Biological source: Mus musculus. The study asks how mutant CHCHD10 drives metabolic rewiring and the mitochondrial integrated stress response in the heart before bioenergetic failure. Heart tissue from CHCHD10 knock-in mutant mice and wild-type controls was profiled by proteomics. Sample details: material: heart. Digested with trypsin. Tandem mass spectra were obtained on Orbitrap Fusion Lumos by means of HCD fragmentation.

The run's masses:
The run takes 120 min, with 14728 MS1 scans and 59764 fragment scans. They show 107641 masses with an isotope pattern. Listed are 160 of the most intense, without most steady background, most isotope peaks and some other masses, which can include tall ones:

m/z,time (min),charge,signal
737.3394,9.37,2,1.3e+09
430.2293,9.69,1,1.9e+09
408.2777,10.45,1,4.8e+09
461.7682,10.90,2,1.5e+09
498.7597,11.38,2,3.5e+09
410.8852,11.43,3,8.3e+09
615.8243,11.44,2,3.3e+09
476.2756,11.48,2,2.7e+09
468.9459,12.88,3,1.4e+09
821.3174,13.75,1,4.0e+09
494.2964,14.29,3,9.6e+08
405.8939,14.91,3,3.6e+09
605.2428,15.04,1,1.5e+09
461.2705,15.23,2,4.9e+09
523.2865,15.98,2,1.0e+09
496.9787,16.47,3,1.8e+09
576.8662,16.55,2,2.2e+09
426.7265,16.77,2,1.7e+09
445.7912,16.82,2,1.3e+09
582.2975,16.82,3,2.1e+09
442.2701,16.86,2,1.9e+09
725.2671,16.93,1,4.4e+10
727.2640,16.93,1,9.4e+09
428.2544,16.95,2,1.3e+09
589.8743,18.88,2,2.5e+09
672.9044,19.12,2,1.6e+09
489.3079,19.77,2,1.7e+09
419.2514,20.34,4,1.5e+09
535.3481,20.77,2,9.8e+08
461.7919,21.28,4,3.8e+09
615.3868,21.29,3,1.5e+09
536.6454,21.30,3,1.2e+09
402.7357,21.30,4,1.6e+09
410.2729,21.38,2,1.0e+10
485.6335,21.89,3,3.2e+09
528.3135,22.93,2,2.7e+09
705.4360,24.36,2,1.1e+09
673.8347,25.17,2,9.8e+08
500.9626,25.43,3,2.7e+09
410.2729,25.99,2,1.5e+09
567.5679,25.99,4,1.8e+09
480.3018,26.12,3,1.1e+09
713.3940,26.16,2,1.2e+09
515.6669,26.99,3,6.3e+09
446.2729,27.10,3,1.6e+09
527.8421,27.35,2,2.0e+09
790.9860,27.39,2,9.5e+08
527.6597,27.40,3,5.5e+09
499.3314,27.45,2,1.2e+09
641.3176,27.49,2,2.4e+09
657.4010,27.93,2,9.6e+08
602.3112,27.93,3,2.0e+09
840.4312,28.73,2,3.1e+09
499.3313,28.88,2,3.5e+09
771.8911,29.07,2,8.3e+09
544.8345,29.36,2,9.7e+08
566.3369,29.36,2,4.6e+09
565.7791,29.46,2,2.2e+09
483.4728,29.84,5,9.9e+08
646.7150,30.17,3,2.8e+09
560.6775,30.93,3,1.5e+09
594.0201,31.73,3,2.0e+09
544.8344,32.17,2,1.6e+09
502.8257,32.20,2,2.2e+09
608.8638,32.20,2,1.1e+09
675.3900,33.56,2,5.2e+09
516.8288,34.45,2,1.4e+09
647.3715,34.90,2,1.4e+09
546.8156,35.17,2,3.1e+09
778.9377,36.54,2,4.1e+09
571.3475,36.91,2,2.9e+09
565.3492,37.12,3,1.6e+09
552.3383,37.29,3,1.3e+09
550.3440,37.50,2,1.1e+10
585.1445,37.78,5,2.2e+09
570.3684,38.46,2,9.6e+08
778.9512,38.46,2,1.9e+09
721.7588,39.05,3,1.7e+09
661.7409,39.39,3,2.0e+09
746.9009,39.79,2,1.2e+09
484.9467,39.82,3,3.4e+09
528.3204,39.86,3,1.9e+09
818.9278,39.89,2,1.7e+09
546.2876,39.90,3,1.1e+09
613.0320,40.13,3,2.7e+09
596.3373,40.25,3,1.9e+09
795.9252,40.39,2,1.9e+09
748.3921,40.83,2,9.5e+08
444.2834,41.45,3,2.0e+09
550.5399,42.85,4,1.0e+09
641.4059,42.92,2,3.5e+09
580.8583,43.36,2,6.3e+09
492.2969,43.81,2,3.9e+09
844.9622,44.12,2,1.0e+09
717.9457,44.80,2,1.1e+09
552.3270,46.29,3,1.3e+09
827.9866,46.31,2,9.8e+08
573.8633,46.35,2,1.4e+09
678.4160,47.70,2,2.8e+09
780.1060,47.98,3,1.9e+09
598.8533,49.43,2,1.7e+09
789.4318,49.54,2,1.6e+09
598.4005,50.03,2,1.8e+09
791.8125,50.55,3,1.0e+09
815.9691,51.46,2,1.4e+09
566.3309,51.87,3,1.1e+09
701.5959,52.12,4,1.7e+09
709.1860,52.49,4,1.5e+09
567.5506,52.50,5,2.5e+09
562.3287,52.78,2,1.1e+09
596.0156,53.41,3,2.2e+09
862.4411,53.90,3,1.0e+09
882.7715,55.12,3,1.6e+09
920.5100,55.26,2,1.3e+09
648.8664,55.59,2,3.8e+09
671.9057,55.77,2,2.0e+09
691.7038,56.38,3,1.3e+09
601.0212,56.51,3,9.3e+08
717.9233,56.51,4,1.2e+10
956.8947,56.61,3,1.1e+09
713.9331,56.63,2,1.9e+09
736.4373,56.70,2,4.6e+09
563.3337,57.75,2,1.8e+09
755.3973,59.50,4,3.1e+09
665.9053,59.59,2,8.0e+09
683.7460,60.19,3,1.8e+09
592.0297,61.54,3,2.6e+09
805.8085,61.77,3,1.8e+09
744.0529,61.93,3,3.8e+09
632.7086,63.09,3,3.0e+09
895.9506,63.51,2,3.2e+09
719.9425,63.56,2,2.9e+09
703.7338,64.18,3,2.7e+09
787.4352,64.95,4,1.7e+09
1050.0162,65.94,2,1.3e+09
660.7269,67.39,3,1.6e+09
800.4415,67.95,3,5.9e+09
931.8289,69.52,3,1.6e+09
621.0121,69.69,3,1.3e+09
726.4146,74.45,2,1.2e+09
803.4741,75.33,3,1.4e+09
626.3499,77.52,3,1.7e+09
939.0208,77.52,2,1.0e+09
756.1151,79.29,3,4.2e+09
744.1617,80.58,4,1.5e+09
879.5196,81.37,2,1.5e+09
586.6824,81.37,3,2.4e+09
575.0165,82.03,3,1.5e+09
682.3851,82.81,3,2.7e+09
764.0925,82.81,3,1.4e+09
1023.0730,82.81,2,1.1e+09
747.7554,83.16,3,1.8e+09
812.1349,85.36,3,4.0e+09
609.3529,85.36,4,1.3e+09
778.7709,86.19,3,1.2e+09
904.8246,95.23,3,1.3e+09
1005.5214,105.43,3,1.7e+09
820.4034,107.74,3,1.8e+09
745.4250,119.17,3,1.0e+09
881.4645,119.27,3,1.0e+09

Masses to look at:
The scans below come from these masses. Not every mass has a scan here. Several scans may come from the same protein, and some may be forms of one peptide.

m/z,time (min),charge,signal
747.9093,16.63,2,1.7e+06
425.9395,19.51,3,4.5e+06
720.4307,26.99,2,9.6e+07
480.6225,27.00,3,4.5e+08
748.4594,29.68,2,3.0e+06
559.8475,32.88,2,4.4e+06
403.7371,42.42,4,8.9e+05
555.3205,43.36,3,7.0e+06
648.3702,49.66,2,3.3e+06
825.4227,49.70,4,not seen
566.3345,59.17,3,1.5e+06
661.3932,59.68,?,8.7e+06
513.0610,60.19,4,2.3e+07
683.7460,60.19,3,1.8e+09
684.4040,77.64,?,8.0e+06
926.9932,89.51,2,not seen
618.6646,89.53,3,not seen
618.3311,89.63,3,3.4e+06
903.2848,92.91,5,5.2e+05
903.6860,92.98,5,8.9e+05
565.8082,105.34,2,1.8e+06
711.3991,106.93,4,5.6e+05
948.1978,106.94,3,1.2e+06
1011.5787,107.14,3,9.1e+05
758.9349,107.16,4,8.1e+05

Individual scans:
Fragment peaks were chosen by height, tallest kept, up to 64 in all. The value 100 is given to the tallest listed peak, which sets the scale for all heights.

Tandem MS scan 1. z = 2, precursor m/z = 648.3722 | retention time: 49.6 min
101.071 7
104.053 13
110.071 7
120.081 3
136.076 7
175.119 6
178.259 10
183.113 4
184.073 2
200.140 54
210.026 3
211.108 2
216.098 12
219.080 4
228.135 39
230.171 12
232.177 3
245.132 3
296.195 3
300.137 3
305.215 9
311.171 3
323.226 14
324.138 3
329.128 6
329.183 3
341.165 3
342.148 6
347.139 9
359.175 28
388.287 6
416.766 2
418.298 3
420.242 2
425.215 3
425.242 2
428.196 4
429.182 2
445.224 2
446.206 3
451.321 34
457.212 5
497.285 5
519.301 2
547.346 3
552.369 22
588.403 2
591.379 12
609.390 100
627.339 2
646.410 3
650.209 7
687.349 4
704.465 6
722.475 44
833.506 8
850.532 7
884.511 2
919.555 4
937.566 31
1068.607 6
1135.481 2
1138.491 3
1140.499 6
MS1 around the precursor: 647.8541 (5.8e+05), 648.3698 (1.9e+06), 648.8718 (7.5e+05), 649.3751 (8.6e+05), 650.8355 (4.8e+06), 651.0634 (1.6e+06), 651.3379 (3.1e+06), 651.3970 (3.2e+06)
Candidate sequences:
  NLMSQLGTK(tmtpro), firm, 99%
Protein: Syntaxin-12 (Stx12, Q9ER00)
Ion assignments:
101.071 → Imm-Q
104.053 → Imm-M
200.140 → a2+
211.108 → b2-NH3+
216.098 → internal-SQ
219.080 → internal-MS
228.135 → b2+
245.132 → internal-LM
305.215 → tag ion
311.171 → internal-SQL-H2O
329.128 → internal-MSQ-H2O
329.183 → internal-SQL
341.165 → b3-H2O+
342.148 → b3-NH3+
347.139 → internal-MSQ
359.175 → b3+
416.766 → y5-H2O++
428.196 → b4-H2O+
429.182 → b4-NH3+
446.206 → b4+
451.321 → y1+
552.369 → y2+
591.379 → y3-H2O+
609.390 → y3+
687.349 → b6+
704.465 → y4-H2O+
722.475 → y4+
833.506 → y5-NH3+
850.532 → y5+
919.555 → y6-H2O+
937.566 → y6+
1068.607 → y7+

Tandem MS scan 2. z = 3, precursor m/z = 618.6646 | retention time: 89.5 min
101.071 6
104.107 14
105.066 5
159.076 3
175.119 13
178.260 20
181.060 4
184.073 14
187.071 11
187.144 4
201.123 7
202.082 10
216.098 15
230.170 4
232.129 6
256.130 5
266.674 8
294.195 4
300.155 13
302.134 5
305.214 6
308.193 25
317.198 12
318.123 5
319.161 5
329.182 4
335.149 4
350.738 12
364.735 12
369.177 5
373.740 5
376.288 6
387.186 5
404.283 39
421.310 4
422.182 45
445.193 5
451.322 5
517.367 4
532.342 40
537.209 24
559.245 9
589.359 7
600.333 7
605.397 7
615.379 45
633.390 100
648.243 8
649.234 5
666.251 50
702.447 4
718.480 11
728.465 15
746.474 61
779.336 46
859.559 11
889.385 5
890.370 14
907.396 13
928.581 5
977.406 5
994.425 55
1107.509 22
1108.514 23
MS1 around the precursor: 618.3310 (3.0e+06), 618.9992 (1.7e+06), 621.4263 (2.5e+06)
Candidate sequences:
  (tmtpro)-VQTIISQLEDSC(cam)R at M+1, firm, 99%
Protein: RING-type E3 ubiquitin transferase (Trim63, F8VPZ1)
Ion assignments:
101.071 → Imm-Q
175.119 → y1+
201.123 → internal-IS
216.098 → internal-SQ
305.214 → tag ion
318.123 → y2-NH3+
329.182 → internal-ISQ
335.149 → y2+
376.288 → a1+
404.283 → b1+
422.182 → y3+
445.193 → y7-H2O++
532.342 → b2+
537.209 → y4+
605.397 → a3+
615.379 → b3-H2O+
633.390 → b3+
648.243 → y5-H2O+
666.251 → y5+
718.480 → a4+
728.465 → b4-H2O+
746.474 → b4+
779.336 → y6+
859.559 → b5+
889.385 → y7-H2O+
890.370 → y7-NH3+
907.396 → y7+
928.581 → b6-H2O+
977.406 → y8-NH3+
994.425 → y8+
1107.509 → y9+
1108.514 → y9+ isotope

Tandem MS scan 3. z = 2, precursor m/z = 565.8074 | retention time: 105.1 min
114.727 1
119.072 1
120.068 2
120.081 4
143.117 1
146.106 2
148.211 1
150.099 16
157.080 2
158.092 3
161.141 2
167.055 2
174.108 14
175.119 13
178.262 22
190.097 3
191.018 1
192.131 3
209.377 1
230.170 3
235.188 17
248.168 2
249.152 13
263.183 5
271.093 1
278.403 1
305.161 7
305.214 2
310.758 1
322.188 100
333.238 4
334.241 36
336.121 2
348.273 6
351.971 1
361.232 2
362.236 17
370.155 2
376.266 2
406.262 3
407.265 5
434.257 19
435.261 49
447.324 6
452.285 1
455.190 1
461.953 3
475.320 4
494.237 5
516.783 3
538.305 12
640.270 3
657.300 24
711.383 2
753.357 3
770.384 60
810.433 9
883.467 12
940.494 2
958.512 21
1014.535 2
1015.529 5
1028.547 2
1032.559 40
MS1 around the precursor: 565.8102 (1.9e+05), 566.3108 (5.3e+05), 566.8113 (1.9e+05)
Candidate sequences: none found

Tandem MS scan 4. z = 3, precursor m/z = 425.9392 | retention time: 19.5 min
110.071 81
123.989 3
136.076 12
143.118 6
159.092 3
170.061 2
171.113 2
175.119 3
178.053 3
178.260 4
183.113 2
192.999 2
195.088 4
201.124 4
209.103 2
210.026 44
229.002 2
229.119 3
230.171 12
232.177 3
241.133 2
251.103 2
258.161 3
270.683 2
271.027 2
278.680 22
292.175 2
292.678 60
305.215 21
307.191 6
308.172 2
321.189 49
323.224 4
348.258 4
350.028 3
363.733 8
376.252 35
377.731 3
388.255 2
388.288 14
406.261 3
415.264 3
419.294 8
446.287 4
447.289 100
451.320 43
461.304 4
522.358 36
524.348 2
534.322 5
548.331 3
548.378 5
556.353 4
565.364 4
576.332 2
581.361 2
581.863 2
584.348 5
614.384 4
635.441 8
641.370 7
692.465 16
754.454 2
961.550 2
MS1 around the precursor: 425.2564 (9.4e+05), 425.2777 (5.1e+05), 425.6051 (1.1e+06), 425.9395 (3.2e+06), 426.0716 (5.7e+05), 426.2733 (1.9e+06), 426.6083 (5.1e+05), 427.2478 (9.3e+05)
Candidate sequences:
  (tmtpro)-AAHGLAK(tmtpro), firm, 99%
Protein: Protein unc-45 homolog B (Unc45b, Q8CGY6)
Ion assignments:
110.071 → Imm-H
143.118 → internal-GL-CO
171.113 → internal-GL
195.088 → internal-HG
209.103 → internal-AH
292.678 → b3++
305.215 → tag ion
308.172 → internal-HGL
321.189 → b4++
348.258 → a1+
376.252 → b1+
377.731 → b5++
415.264 → y5++
419.294 → a2+
447.289 → b2+
451.320 → y1+
522.358 → y2+
556.353 → a3+
584.348 → b3+
635.441 → y3+
641.370 → b4+
692.465 → y4+
754.454 → b5+

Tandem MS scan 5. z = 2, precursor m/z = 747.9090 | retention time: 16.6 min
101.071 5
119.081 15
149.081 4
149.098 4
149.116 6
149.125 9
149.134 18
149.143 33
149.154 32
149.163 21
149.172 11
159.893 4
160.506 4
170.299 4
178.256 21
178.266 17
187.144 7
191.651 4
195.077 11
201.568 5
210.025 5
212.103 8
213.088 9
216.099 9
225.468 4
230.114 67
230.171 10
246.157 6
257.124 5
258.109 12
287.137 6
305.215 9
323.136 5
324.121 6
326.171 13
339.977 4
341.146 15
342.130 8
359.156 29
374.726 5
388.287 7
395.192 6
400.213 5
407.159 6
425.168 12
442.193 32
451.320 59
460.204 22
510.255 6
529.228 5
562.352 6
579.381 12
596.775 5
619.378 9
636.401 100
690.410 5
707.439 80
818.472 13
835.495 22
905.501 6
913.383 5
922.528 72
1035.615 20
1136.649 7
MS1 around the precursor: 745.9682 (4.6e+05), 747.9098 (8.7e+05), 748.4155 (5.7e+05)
Candidate sequences:
  TQETLSQAGQK(tmtpro), firm, 99%
Protein: Tumor protein D54 (Tpd52l2, Q9CYZ2)
Ion assignments:
101.071 → Imm-Q
212.103 → b2-H2O+
213.088 → b2-NH3+
216.099 → internal-SQ
230.114 → b2+
257.124 → internal-QAG
258.109 → internal-QE
287.137 → internal-SQA
305.215 → tag ion
341.146 → b3-H2O+
342.130 → b3-NH3+
359.156 → b3+
442.193 → b4-H2O+
451.320 → y1+
460.204 → b4+
562.352 → y2-NH3+
579.381 → y2+
619.378 → y3-NH3+
636.401 → y3+
690.410 → y4-NH3+
707.439 → y4+
818.472 → y5-NH3+
835.495 → y5+
905.501 → y6-NH3+
922.528 → y6+
1035.615 → y7+
1136.649 → y8+

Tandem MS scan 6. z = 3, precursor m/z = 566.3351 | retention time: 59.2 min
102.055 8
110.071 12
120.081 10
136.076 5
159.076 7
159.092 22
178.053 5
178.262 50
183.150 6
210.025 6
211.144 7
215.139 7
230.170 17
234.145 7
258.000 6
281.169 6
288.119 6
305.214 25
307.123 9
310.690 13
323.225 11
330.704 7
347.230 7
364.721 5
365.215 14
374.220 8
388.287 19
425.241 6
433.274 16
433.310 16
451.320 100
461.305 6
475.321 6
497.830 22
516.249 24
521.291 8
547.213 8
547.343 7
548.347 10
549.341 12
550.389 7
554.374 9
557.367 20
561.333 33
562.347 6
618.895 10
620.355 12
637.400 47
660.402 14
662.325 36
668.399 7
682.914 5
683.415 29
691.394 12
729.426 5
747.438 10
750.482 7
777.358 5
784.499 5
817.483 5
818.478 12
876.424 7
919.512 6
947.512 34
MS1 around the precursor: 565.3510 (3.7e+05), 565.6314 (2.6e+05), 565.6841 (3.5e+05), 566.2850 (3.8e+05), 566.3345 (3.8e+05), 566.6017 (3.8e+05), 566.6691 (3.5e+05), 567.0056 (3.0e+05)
Candidate sequences:
  (tmtpro)-QQVSAELWK(tmtpro), firm, 99%
Protein: Tyrosine-protein kinase BAZ1B (Baz1b, Q9Z277)
Ion assignments:
102.055 → Imm-E
159.092 → Imm-W
288.119 → internal-SAE
305.214 → tag ion
310.690 → y2-NH3++
433.274 → b1+
433.310 → y1-H2O+
451.320 → y1+
561.333 → b2+
637.400 → y2+
660.402 → b3+
729.426 → b4-H2O+
747.438 → b4+
750.482 → y3+
818.478 → b5+
919.512 → a6+
947.512 → b6+

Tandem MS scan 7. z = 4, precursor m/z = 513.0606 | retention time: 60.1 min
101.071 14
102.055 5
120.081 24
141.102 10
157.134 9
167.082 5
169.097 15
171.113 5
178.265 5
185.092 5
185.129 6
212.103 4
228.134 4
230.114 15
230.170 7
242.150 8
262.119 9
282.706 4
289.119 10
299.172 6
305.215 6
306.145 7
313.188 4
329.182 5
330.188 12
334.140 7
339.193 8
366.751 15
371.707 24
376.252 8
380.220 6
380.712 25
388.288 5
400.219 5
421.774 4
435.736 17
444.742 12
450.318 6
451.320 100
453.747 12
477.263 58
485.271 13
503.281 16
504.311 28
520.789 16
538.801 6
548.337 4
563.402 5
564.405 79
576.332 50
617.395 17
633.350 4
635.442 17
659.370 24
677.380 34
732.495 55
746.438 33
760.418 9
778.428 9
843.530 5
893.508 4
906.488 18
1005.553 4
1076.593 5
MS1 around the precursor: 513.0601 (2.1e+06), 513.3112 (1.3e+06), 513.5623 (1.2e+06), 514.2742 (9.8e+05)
Candidate sequences:
  (tmtpro)-GDVTTQVALQPALK(tmtpro), firm, 99%
Protein: Superoxide dismutase [Mn], mitochondrial (Sod2, P09671)
Ion assignments:
101.071 → Imm-Q
141.102 → internal-PA-CO
157.134 → internal-AL-CO
169.097 → internal-PA
171.113 → internal-VA
185.129 → internal-AL
212.103 → internal-TQ-H2O
228.134 → internal-QV
230.114 → internal-TQ
242.150 → internal-LQ
282.706 → y2++
299.172 → internal-QVA
305.215 → tag ion
313.188 → internal-ALQ
329.182 → internal-TQV
366.751 → y4++
400.219 → internal-TQVA
451.320 → y1+
477.263 → b2+
548.337 → a3+
564.405 → y2+
576.332 → b3+
635.442 → y3+
659.370 → b4-H2O+
677.380 → b4+
732.495 → y4+
760.418 → b5-H2O+
778.428 → b5+
843.530 → y5-NH3+
906.488 → b6+
1005.553 → b7+
1076.593 → b8+

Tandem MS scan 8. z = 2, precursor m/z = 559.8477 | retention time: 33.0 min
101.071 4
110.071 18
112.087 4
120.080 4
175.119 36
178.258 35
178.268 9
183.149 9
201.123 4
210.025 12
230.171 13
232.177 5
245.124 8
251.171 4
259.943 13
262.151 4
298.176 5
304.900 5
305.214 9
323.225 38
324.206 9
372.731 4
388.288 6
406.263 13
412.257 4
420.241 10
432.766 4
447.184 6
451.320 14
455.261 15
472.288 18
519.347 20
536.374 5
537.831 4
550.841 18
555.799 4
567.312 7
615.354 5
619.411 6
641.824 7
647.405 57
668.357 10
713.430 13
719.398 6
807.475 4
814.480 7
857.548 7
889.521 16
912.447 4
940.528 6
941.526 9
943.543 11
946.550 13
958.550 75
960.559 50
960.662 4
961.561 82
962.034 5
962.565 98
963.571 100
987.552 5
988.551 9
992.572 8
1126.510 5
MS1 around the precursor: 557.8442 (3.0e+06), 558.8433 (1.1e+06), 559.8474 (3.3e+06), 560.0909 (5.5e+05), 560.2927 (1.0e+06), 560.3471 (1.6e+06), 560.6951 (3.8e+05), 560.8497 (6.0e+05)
Candidate sequences:
  (tmtpro)-TLQPLSR, good, 95%
Protein: Pentatricopeptide repeat-containing protein 2, mitochondrial (Ptcd2, Q8R3K3)
Ion assignments:
101.071 → Imm-Q
112.087 → Imm-R-NH3
175.119 → y1+
245.124 → y2-NH3+
262.151 → y2+
298.176 → internal-PLS
305.214 → tag ion
406.263 → b1+
455.261 → y4-NH3+
472.288 → y4+
519.347 → b2+
550.841 → parent-H2O++
619.411 → a3+
647.405 → b3+
713.430 → y6+
857.548 → b5+

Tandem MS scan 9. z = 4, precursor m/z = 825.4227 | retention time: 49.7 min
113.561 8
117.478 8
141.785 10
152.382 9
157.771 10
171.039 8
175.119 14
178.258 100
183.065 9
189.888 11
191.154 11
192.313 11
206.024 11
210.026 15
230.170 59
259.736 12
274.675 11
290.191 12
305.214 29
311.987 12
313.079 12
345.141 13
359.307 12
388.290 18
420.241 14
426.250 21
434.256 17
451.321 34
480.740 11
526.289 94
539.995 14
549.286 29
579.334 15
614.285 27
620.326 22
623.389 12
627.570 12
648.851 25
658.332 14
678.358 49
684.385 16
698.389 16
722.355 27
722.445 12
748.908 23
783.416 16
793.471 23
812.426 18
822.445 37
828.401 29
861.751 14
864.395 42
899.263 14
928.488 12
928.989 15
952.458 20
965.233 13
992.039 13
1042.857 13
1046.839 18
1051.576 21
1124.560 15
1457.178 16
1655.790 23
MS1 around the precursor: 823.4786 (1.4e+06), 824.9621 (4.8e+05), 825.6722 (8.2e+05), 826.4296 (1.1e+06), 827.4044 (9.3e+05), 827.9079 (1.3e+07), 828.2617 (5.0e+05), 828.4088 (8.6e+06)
Candidate sequences:
  (tmtpro)-EDAEDK(tmtpro)VTFPDNYDAEERDK(tmtpro), firm, 99%
Protein: Inactive ADP-ribosyltransferase ARH2 (Adprhl1, Q8BGK2)
Ion assignments:
274.675 → y2-H2O++
305.214 → tag ion
426.250 → y4++
434.256 → b1+
451.321 → y1+
526.289 → y6++
549.286 → b2+
620.326 → b3+
648.851 → b6++
698.389 → b7++
722.355 → y9++
722.445 → y3+
748.908 → b8++
812.426 → y15+++
822.445 → b9++
828.401 → y11++
864.395 → b5+
928.488 → b11++
928.989 → b11++ isotope
952.458 → y13++
1051.576 → y6+
1124.560 → b14++
1655.790 → y11+

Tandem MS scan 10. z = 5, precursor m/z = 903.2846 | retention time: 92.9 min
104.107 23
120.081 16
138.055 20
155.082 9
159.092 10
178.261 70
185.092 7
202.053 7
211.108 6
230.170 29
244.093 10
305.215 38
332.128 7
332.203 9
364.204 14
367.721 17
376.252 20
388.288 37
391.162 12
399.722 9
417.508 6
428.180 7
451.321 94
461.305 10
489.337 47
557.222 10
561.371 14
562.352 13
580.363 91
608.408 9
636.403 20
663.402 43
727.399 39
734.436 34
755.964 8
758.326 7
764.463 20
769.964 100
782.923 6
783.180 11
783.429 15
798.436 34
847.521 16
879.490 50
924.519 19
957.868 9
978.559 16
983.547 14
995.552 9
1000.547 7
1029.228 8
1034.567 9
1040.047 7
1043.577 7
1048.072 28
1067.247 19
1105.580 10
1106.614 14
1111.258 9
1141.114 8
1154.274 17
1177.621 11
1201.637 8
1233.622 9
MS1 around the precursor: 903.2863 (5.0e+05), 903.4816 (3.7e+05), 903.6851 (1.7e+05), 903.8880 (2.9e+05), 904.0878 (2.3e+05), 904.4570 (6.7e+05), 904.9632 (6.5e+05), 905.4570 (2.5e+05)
Candidate sequences:
  (tmtpro)-ALFQDVQK(tmtpro)PSQDEWGK(tmtpro)TQEAMEAALAM(ox)EK(tmtpro), firm, 99%
Protein: Ferritin light chain 1 (Ftl1, P29391)
Ion assignments:
120.081 → Imm-F
159.092 → Imm-W
185.092 → internal-PS
244.093 → internal-QD
305.215 → tag ion
332.128 → internal-EAM
332.203 → y3-CH4SO++
364.204 → y3++
367.721 → y4-CH4SO++
376.252 → b1+
391.162 → internal-FQD
399.722 → y4++
428.180 → internal-PSQD
451.321 → y1+
489.337 → b2+
557.222 → internal-PSQDE
561.371 → internal-QK(tmtpro)
562.352 → y2-H2O+
580.363 → y2+
608.408 → a3+
636.403 → b3+
663.402 → y3-CH4SO+
727.399 → y3+
734.436 → y4-CH4SO+
764.463 → b4+
769.964 → b8++
798.436 → y4+
847.521 → y5-CH4SO+
879.490 → b5+
957.868 → b17+++
978.559 → b6+
983.547 → b12++
1000.547 → b18+++
1043.577 → b19+++
1048.072 → b13++
1067.247 → b20+++
1106.614 → b7+
1141.114 → b14++
1177.621 → b23+++

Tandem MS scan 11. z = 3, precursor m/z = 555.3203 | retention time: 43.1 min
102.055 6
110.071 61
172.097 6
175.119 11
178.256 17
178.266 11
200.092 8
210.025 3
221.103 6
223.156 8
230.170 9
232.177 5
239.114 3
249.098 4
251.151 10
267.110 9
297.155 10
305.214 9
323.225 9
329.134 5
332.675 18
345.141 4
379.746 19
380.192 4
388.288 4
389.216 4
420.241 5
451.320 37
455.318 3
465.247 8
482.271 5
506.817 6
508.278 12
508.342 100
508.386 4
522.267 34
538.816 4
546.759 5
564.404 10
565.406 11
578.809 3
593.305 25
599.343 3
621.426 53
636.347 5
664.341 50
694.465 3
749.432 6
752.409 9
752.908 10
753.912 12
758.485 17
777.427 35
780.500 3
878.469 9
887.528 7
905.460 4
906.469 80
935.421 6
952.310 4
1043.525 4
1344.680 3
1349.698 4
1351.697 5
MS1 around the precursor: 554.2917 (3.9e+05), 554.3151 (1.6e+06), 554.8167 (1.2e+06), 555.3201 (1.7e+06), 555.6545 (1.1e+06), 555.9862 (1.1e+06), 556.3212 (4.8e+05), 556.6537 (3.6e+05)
Candidate sequences:
  (tmtpro)-C(cam)QALEHLGK(tmtpro), firm, 99%
Protein: Protein unc-45 homolog B (Unc45b, Q8CGY6)
Ion assignments:
102.055 → Imm-E
110.071 → Imm-H
223.156 → internal-HL-CO
239.114 → internal-EH-CO
249.098 → internal-EH-H2O
251.151 → internal-HL
267.110 → internal-EH
305.214 → tag ion
379.746 → y4++
380.192 → internal-LEH
451.320 → y1+
465.247 → b1+
508.342 → y2+
522.267 → b6++
578.809 → b7++
593.305 → b2+
621.426 → y3+
636.347 → a3+
664.341 → b3+
749.432 → a4+
758.485 → y4+
777.427 → b4+
878.469 → a5+
887.528 → y5+
906.469 → b5+
1043.525 → b6+

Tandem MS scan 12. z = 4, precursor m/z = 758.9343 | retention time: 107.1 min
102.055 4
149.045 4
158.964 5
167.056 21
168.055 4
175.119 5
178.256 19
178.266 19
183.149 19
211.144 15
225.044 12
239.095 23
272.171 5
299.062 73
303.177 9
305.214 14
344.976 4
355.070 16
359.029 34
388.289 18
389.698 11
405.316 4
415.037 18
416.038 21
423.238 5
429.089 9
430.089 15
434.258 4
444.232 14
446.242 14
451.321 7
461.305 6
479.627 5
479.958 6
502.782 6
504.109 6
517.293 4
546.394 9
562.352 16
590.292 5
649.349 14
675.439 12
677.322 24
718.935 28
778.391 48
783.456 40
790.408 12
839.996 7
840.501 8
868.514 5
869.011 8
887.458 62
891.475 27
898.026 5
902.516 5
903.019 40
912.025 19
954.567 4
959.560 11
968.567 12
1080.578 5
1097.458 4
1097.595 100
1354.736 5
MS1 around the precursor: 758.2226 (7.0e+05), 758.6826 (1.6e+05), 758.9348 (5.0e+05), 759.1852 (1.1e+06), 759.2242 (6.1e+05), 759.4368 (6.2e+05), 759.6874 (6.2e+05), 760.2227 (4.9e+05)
Candidate sequences:
  (tmtpro)-ETNELLK(tmtpro)ELGSLPLPLSASEQR, firm, 99%
Protein: Syntaxin-12 (Stx12, Q9ER00)
Ion assignments:
102.055 → Imm-E
175.119 → y1+
183.149 → internal-LP-CO
211.144 → internal-LP
303.177 → y2+
305.214 → tag ion
434.258 → b1+
444.232 → y8++
517.293 → b2-H2O+
546.394 → internal-LK(tmtpro)
562.352 → internal-K(tmtpro)E
590.292 → y5+
649.349 → b3+
675.439 → internal-LK(tmtpro)E
677.322 → y6+
718.935 → b7++
778.391 → b4+
783.456 → b8++
790.408 → y7+
839.996 → b9++
840.501 → b9++ isotope
868.514 → b10++
869.011 → b10++ isotope
887.458 → y8+
891.475 → b5+
903.019 → b11-H2O++
912.025 → b11++
959.560 → b12-H2O++
968.567 → b12++
1080.578 → y10-NH3+
1097.595 → y10+
1354.736 → y13+

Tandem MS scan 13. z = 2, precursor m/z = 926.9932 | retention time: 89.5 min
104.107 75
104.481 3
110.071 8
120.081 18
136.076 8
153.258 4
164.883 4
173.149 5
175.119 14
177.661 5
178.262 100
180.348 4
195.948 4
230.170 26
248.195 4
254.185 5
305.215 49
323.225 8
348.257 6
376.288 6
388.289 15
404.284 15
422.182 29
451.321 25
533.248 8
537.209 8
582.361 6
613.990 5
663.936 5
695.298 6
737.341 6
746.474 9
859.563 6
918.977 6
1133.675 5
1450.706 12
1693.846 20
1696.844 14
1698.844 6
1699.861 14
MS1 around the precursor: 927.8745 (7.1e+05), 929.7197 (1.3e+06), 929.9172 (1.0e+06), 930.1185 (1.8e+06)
Candidate sequences:
  (tmtpro)-VQTIISQLEDSC(cam)R, firm, 99%
Protein: RING-type E3 ubiquitin transferase (Trim63, F8VPZ1)
Ion assignments:
175.119 → y1+
305.215 → tag ion
376.288 → a1+
404.284 → b1+
422.182 → y3+
537.209 → y4+
746.474 → b4+
859.563 → b5+

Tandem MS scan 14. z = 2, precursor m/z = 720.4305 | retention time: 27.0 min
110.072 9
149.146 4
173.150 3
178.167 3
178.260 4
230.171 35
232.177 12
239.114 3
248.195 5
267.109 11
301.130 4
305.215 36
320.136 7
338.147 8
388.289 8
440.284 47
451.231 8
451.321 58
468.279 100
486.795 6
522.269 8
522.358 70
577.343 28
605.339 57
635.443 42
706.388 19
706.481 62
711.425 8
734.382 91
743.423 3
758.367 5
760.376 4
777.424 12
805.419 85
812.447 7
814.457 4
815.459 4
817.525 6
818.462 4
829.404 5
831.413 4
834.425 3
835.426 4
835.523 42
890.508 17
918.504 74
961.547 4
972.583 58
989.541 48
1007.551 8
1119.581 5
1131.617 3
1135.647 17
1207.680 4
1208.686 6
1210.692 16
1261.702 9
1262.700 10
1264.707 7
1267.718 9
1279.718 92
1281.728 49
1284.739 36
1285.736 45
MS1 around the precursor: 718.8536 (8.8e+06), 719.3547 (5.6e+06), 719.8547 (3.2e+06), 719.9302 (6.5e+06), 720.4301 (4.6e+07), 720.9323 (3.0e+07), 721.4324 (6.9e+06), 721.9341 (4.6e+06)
Candidate sequences:
  (tmtpro)-YHEALAK(tmtpro), firm, 99%
Protein: Superoxide dismutase [Mn], mitochondrial (Sod2, P09671)
Ion assignments:
110.072 → Imm-H
239.114 → internal-HE-CO
267.109 → internal-HE
305.215 → tag ion
320.136 → internal-HEA-H2O
338.147 → internal-HEA
440.284 → a1+
451.231 → internal-HEAL
451.321 → y1+
468.279 → b1+
486.795 → y6++
522.358 → y2+
577.343 → a2+
605.339 → b2+
635.443 → y3+
706.388 → a3+
706.481 → y4+
711.425 → parent-H2O++
734.382 → b3+
777.424 → a4+
805.419 → b4+
835.523 → y5+
890.508 → a5+
918.504 → b5+
961.547 → a6+
972.583 → y6+
989.541 → b6+

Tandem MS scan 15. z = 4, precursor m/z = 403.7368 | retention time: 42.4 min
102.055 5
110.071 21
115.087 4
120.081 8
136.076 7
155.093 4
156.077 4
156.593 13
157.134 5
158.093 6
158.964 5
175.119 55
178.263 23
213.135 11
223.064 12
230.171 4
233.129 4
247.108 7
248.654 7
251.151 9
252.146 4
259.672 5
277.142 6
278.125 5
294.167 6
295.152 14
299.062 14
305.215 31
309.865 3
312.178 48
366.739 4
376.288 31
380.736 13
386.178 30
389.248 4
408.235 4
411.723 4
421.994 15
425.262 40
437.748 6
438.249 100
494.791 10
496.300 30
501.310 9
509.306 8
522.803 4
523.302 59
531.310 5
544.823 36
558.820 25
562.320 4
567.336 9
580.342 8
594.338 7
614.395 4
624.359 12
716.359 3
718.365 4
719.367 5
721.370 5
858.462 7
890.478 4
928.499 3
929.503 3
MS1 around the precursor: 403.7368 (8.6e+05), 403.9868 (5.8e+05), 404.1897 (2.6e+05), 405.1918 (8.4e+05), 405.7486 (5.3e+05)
Candidate sequences:
  (tmtpro)-GRLEDLGAALHR, firm, 99%
Protein: Inactive ADP-ribosyltransferase ARH2 (Adprhl1, Q8BGK2)
Ion assignments:
102.055 → Imm-E
110.071 → Imm-H
156.593 → y2++
158.093 → y1-NH3+
175.119 → y1+
213.135 → y3++
248.654 → y4++
251.151 → internal-LH
259.672 → b2++
294.167 → y2-H2O+
295.152 → y2-NH3+
305.215 → tag ion
312.178 → y2+
380.736 → b4++
408.235 → y3-NH3+
425.262 → y3+
438.249 → b5++
494.791 → b6++
496.300 → y4+
501.310 → b2-NH3+
523.302 → b7++
558.820 → b8++
567.336 → y5+
594.338 → b9++
614.395 → b3-NH3+
624.359 → y6+
858.462 → b5-NH3+

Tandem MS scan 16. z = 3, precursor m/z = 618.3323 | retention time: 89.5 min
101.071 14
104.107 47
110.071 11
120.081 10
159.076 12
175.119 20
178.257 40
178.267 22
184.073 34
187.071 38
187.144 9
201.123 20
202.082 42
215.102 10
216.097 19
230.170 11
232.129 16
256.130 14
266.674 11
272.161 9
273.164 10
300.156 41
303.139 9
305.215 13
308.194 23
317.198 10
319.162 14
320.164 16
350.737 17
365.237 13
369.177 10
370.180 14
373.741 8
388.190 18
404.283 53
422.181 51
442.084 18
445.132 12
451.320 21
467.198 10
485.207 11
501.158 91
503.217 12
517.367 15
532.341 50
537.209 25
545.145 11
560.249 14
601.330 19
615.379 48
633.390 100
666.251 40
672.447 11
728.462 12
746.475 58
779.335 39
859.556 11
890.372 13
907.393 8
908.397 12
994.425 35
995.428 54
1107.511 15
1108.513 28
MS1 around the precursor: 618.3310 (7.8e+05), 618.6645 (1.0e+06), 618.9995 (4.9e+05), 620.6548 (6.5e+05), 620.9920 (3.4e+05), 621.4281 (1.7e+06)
Same neutral mass as scan 13, at another charge and at about the same time. Recurring here: scan 13's b1+, b4+, b5+, y1+, y3+ and y4+.
Candidate sequences:
  (tmtpro)-VQTIISQLEDSC(cam)R, firm, 99%
Protein: RING-type E3 ubiquitin transferase (Trim63, F8VPZ1)
Ion assignments:
101.071 → Imm-Q
175.119 → y1+
305.215 → tag ion
404.283 → b1+
422.181 → y3+
532.341 → b2+
537.209 → y4+
615.379 → b3-H2O+
633.390 → b3+
666.251 → y5+
728.462 → b4-H2O+
746.475 → b4+
779.335 → y6+
859.556 → b5+
890.372 → y7-NH3+
907.393 → y7+
994.425 → y8+
1107.511 → y9+

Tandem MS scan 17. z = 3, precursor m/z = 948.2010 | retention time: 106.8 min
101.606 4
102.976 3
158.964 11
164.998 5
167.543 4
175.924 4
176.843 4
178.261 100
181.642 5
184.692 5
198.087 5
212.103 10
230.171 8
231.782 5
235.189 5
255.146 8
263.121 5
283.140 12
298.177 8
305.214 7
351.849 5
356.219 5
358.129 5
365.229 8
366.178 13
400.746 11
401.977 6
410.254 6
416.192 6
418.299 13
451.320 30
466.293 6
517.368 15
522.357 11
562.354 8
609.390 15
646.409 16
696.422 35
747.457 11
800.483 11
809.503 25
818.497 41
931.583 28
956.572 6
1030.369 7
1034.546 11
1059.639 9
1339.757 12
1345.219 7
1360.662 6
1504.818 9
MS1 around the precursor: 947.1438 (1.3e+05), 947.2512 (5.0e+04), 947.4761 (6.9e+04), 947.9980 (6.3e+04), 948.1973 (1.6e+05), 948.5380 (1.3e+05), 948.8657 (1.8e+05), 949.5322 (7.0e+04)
Candidate sequences:
  (tmtpro)-LVETAIQSLDEPGGATFLSSAK(tmtpro), firm, 99%
Protein: RING-type E3 ubiquitin transferase (Trim63, F8VPZ1)
Ion assignments:
212.103 → internal-PGG
283.140 → internal-PGGA
305.214 → tag ion
418.299 → b1+
451.320 → y1+
517.368 → b2+
522.357 → y2+
609.390 → y3+
646.409 → b3+
696.422 → y4+
747.457 → b4+
800.483 → b5-H2O+
809.503 → y5+
818.497 → b5+
931.583 → b6+
956.572 → y6+
1059.639 → b7+
1339.757 → y11+

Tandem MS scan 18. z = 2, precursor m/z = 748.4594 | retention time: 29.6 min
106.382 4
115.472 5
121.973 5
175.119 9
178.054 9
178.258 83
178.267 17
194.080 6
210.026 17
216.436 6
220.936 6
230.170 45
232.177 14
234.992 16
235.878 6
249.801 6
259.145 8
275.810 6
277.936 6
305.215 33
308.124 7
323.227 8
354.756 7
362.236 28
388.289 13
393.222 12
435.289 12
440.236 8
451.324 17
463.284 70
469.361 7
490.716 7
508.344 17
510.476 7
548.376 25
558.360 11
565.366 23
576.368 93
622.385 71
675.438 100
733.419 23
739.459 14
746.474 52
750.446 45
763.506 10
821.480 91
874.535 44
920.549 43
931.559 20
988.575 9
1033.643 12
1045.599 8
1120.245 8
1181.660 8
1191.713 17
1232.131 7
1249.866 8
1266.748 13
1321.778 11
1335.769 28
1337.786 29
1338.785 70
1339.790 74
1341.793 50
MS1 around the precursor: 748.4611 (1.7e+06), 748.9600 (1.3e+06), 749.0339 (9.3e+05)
Candidate sequences:
  (tmtpro)-GTIVAQGGGK(tmtpro), firm, 99%
Protein: Protein unc-45 homolog B (Unc45b, Q8CGY6)
Ion assignments:
305.215 → tag ion
362.236 → b1+
435.289 → a2+
451.324 → y1+
463.284 → b2+
508.344 → y2+
548.376 → a3+
558.360 → b3-H2O+
565.366 → y3+
576.368 → b3+
622.385 → y4+
675.438 → b4+
733.419 → y5-NH3+
739.459 → parent-H2O++
746.474 → b5+
750.446 → y5+
821.480 → y6+
874.535 → b6+
920.549 → y7+
931.559 → b7+
988.575 → b8+
1033.643 → y8+
1045.599 → b9+

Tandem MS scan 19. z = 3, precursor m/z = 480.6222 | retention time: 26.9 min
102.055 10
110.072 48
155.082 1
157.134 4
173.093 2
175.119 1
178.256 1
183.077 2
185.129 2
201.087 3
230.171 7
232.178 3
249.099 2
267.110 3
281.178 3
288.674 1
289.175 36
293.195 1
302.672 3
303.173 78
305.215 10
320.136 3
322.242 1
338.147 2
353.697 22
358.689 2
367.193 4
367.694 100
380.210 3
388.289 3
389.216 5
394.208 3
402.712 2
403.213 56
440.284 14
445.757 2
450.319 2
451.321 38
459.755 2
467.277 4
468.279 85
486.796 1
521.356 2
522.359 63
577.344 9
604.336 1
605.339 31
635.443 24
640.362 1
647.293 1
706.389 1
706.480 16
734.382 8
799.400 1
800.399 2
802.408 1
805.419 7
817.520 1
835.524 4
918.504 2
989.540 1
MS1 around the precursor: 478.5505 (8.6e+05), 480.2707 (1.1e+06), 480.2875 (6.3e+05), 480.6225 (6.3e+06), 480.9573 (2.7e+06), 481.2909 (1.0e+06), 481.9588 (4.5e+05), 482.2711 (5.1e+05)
Same neutral mass as scan 14, at another charge and at about the same time. The peaks in common include that scan's b5+, b6+, y1+, y2+, y3+, y4+, y5+ and y6++.
Candidate sequences:
  (tmtpro)-YHEALAK(tmtpro), firm, 99%
Protein: Superoxide dismutase [Mn], mitochondrial (Sod2, P09671)
Ion assignments:
102.055 → Imm-E
110.072 → Imm-H
157.134 → internal-AL-CO
173.093 → internal-EA-CO
183.077 → internal-EA-H2O
185.129 → internal-AL
201.087 → internal-EA
249.099 → internal-HE-H2O
267.110 → internal-HE
303.173 → b2++
305.215 → tag ion
320.136 → internal-HEA-H2O
338.147 → internal-HEA
358.689 → b3-H2O++
367.694 → b3++
394.208 → b4-H2O++
403.213 → b4++
440.284 → a1+
451.321 → y1+
459.755 → b5++
468.279 → b1+
486.796 → y6++
522.359 → y2+
577.344 → a2+
605.339 → b2+
635.443 → y3+
706.389 → a3+
706.480 → y4+
734.382 → b3+
805.419 → b4+
817.520 → y5-H2O+
835.524 → y5+
918.504 → b5+
989.540 → b6+

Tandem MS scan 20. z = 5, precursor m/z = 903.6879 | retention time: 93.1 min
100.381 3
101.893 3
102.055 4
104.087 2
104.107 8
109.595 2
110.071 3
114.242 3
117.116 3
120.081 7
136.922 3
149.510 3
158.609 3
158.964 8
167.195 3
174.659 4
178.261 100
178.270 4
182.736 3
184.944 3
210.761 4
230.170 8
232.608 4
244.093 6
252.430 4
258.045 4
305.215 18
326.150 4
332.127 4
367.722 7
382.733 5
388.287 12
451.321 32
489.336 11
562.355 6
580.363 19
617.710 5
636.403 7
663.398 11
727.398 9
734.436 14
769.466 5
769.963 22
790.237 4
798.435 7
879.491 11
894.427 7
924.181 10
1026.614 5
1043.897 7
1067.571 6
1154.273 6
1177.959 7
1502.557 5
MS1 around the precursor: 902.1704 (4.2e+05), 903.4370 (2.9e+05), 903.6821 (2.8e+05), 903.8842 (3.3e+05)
Candidate sequences:
  (tmtpro)-ALFQDVQK(tmtpro)PSQDEWGK(tmtpro)TQEAMEAALAM(ox)EK(tmtpro) at M+2, good, 85%
Protein: Ferritin light chain 1 (Ftl1, P29391)
Ion assignments:
102.055 → Imm-E
120.081 → Imm-F
305.215 → tag ion
332.127 → internal-EAM
451.321 → y1+
489.336 → b2+
562.355 → y2-H2O+
580.363 → y2+
636.403 → b3+
663.398 → y3-CH4SO+
727.398 → y3+
734.436 → y4-CH4SO+
769.963 → b8++
798.435 → y4+
879.491 → b5+
924.181 → b16+++

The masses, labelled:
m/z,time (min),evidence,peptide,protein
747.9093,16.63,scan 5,TQETLSQAGQK(tmtpro),Tpd52l2
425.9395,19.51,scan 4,(tmtpro)-AAHGLAK(tmtpro),Unc45b
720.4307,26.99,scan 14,(tmtpro)-YHEALAK(tmtpro),Sod2
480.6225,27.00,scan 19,(tmtpro)-YHEALAK(tmtpro),Sod2
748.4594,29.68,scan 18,(tmtpro)-GTIVAQGGGK(tmtpro),Unc45b
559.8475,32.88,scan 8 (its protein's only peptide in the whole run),(tmtpro)-TLQPLSR,Ptcd2 (rests on one peptide)
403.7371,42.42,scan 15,(tmtpro)-GRLEDLGAALHR,Adprhl1
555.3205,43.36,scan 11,(tmtpro)-C(cam)QALEHLGK(tmtpro),Unc45b
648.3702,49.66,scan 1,NLMSQLGTK(tmtpro),Stx12
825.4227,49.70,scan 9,(tmtpro)-EDAEDK(tmtpro)VTFPDNYDAEERDK(tmtpro),Adprhl1
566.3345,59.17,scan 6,(tmtpro)-QQVSAELWK(tmtpro),Baz1b
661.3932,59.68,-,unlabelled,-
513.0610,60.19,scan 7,(tmtpro)-GDVTTQVALQPALK(tmtpro),Sod2
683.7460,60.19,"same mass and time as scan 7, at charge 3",(tmtpro)-GDVTTQVALQPALK(tmtpro),Sod2
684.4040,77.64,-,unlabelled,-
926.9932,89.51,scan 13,(tmtpro)-VQTIISQLEDSC(cam)R,Trim63
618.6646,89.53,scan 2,(tmtpro)-VQTIISQLEDSC(cam)R at M+1,Trim63
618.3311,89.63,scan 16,(tmtpro)-VQTIISQLEDSC(cam)R,Trim63
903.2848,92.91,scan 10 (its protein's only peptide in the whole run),(tmtpro)-ALFQDVQK(tmtpro)PSQDEWGK(tmtpro)TQEAMEAALAM(ox)EK(tmtpro),Ftl1 (rests on one peptide)
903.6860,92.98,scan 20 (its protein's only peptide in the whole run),(tmtpro)-ALFQDVQK(tmtpro)PSQDEWGK(tmtpro)TQEAMEAALAM(ox)EK(tmtpro) at M+2,Ftl1 (rests on one peptide)
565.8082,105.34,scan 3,unlabelled,-
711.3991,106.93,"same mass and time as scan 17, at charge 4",(tmtpro)-LVETAIQSLDEPGGATFLSSAK(tmtpro),Trim63
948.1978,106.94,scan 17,(tmtpro)-LVETAIQSLDEPGGATFLSSAK(tmtpro),Trim63
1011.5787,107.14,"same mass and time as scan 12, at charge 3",(tmtpro)-ETNELLK(tmtpro)ELGSLPLPLSASEQR,Stx12
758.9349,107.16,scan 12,(tmtpro)-ETNELLK(tmtpro)ELGSLPLPLSASEQR,Stx12

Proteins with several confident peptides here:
- Scans 1 and 12: 2 peptides of Syntaxin-12 (Stx12, Q9ER00). These scans cover residues 45-53 and 76-97 of its 274 residues.
- Scans 2, 13, 16 and 17: 2 peptides of RING-type E3 ubiquitin transferase (Trim63, F8VPZ1). These scans cover residues 184-196 and 259-280 of its 355 residues.
- Scans 4, 11 and 18: 3 peptides of Protein unc-45 homolog B (Unc45b, Q8CGY6). These scans cover residues 84-92, 668-677 and 694-700 of its 931 residues.
- Scans 7, 14 and 19: 2 peptides of Superoxide dismutase [Mn], mitochondrial (Sod2, P09671). These scans cover residues 69-89 of its 222 residues.
- Scans 9 and 15: 2 peptides of Inactive ADP-ribosyltransferase ARH2 (Adprhl1, Q8BGK2). These scans cover residues 238-257 and 336-347 of its 353 residues.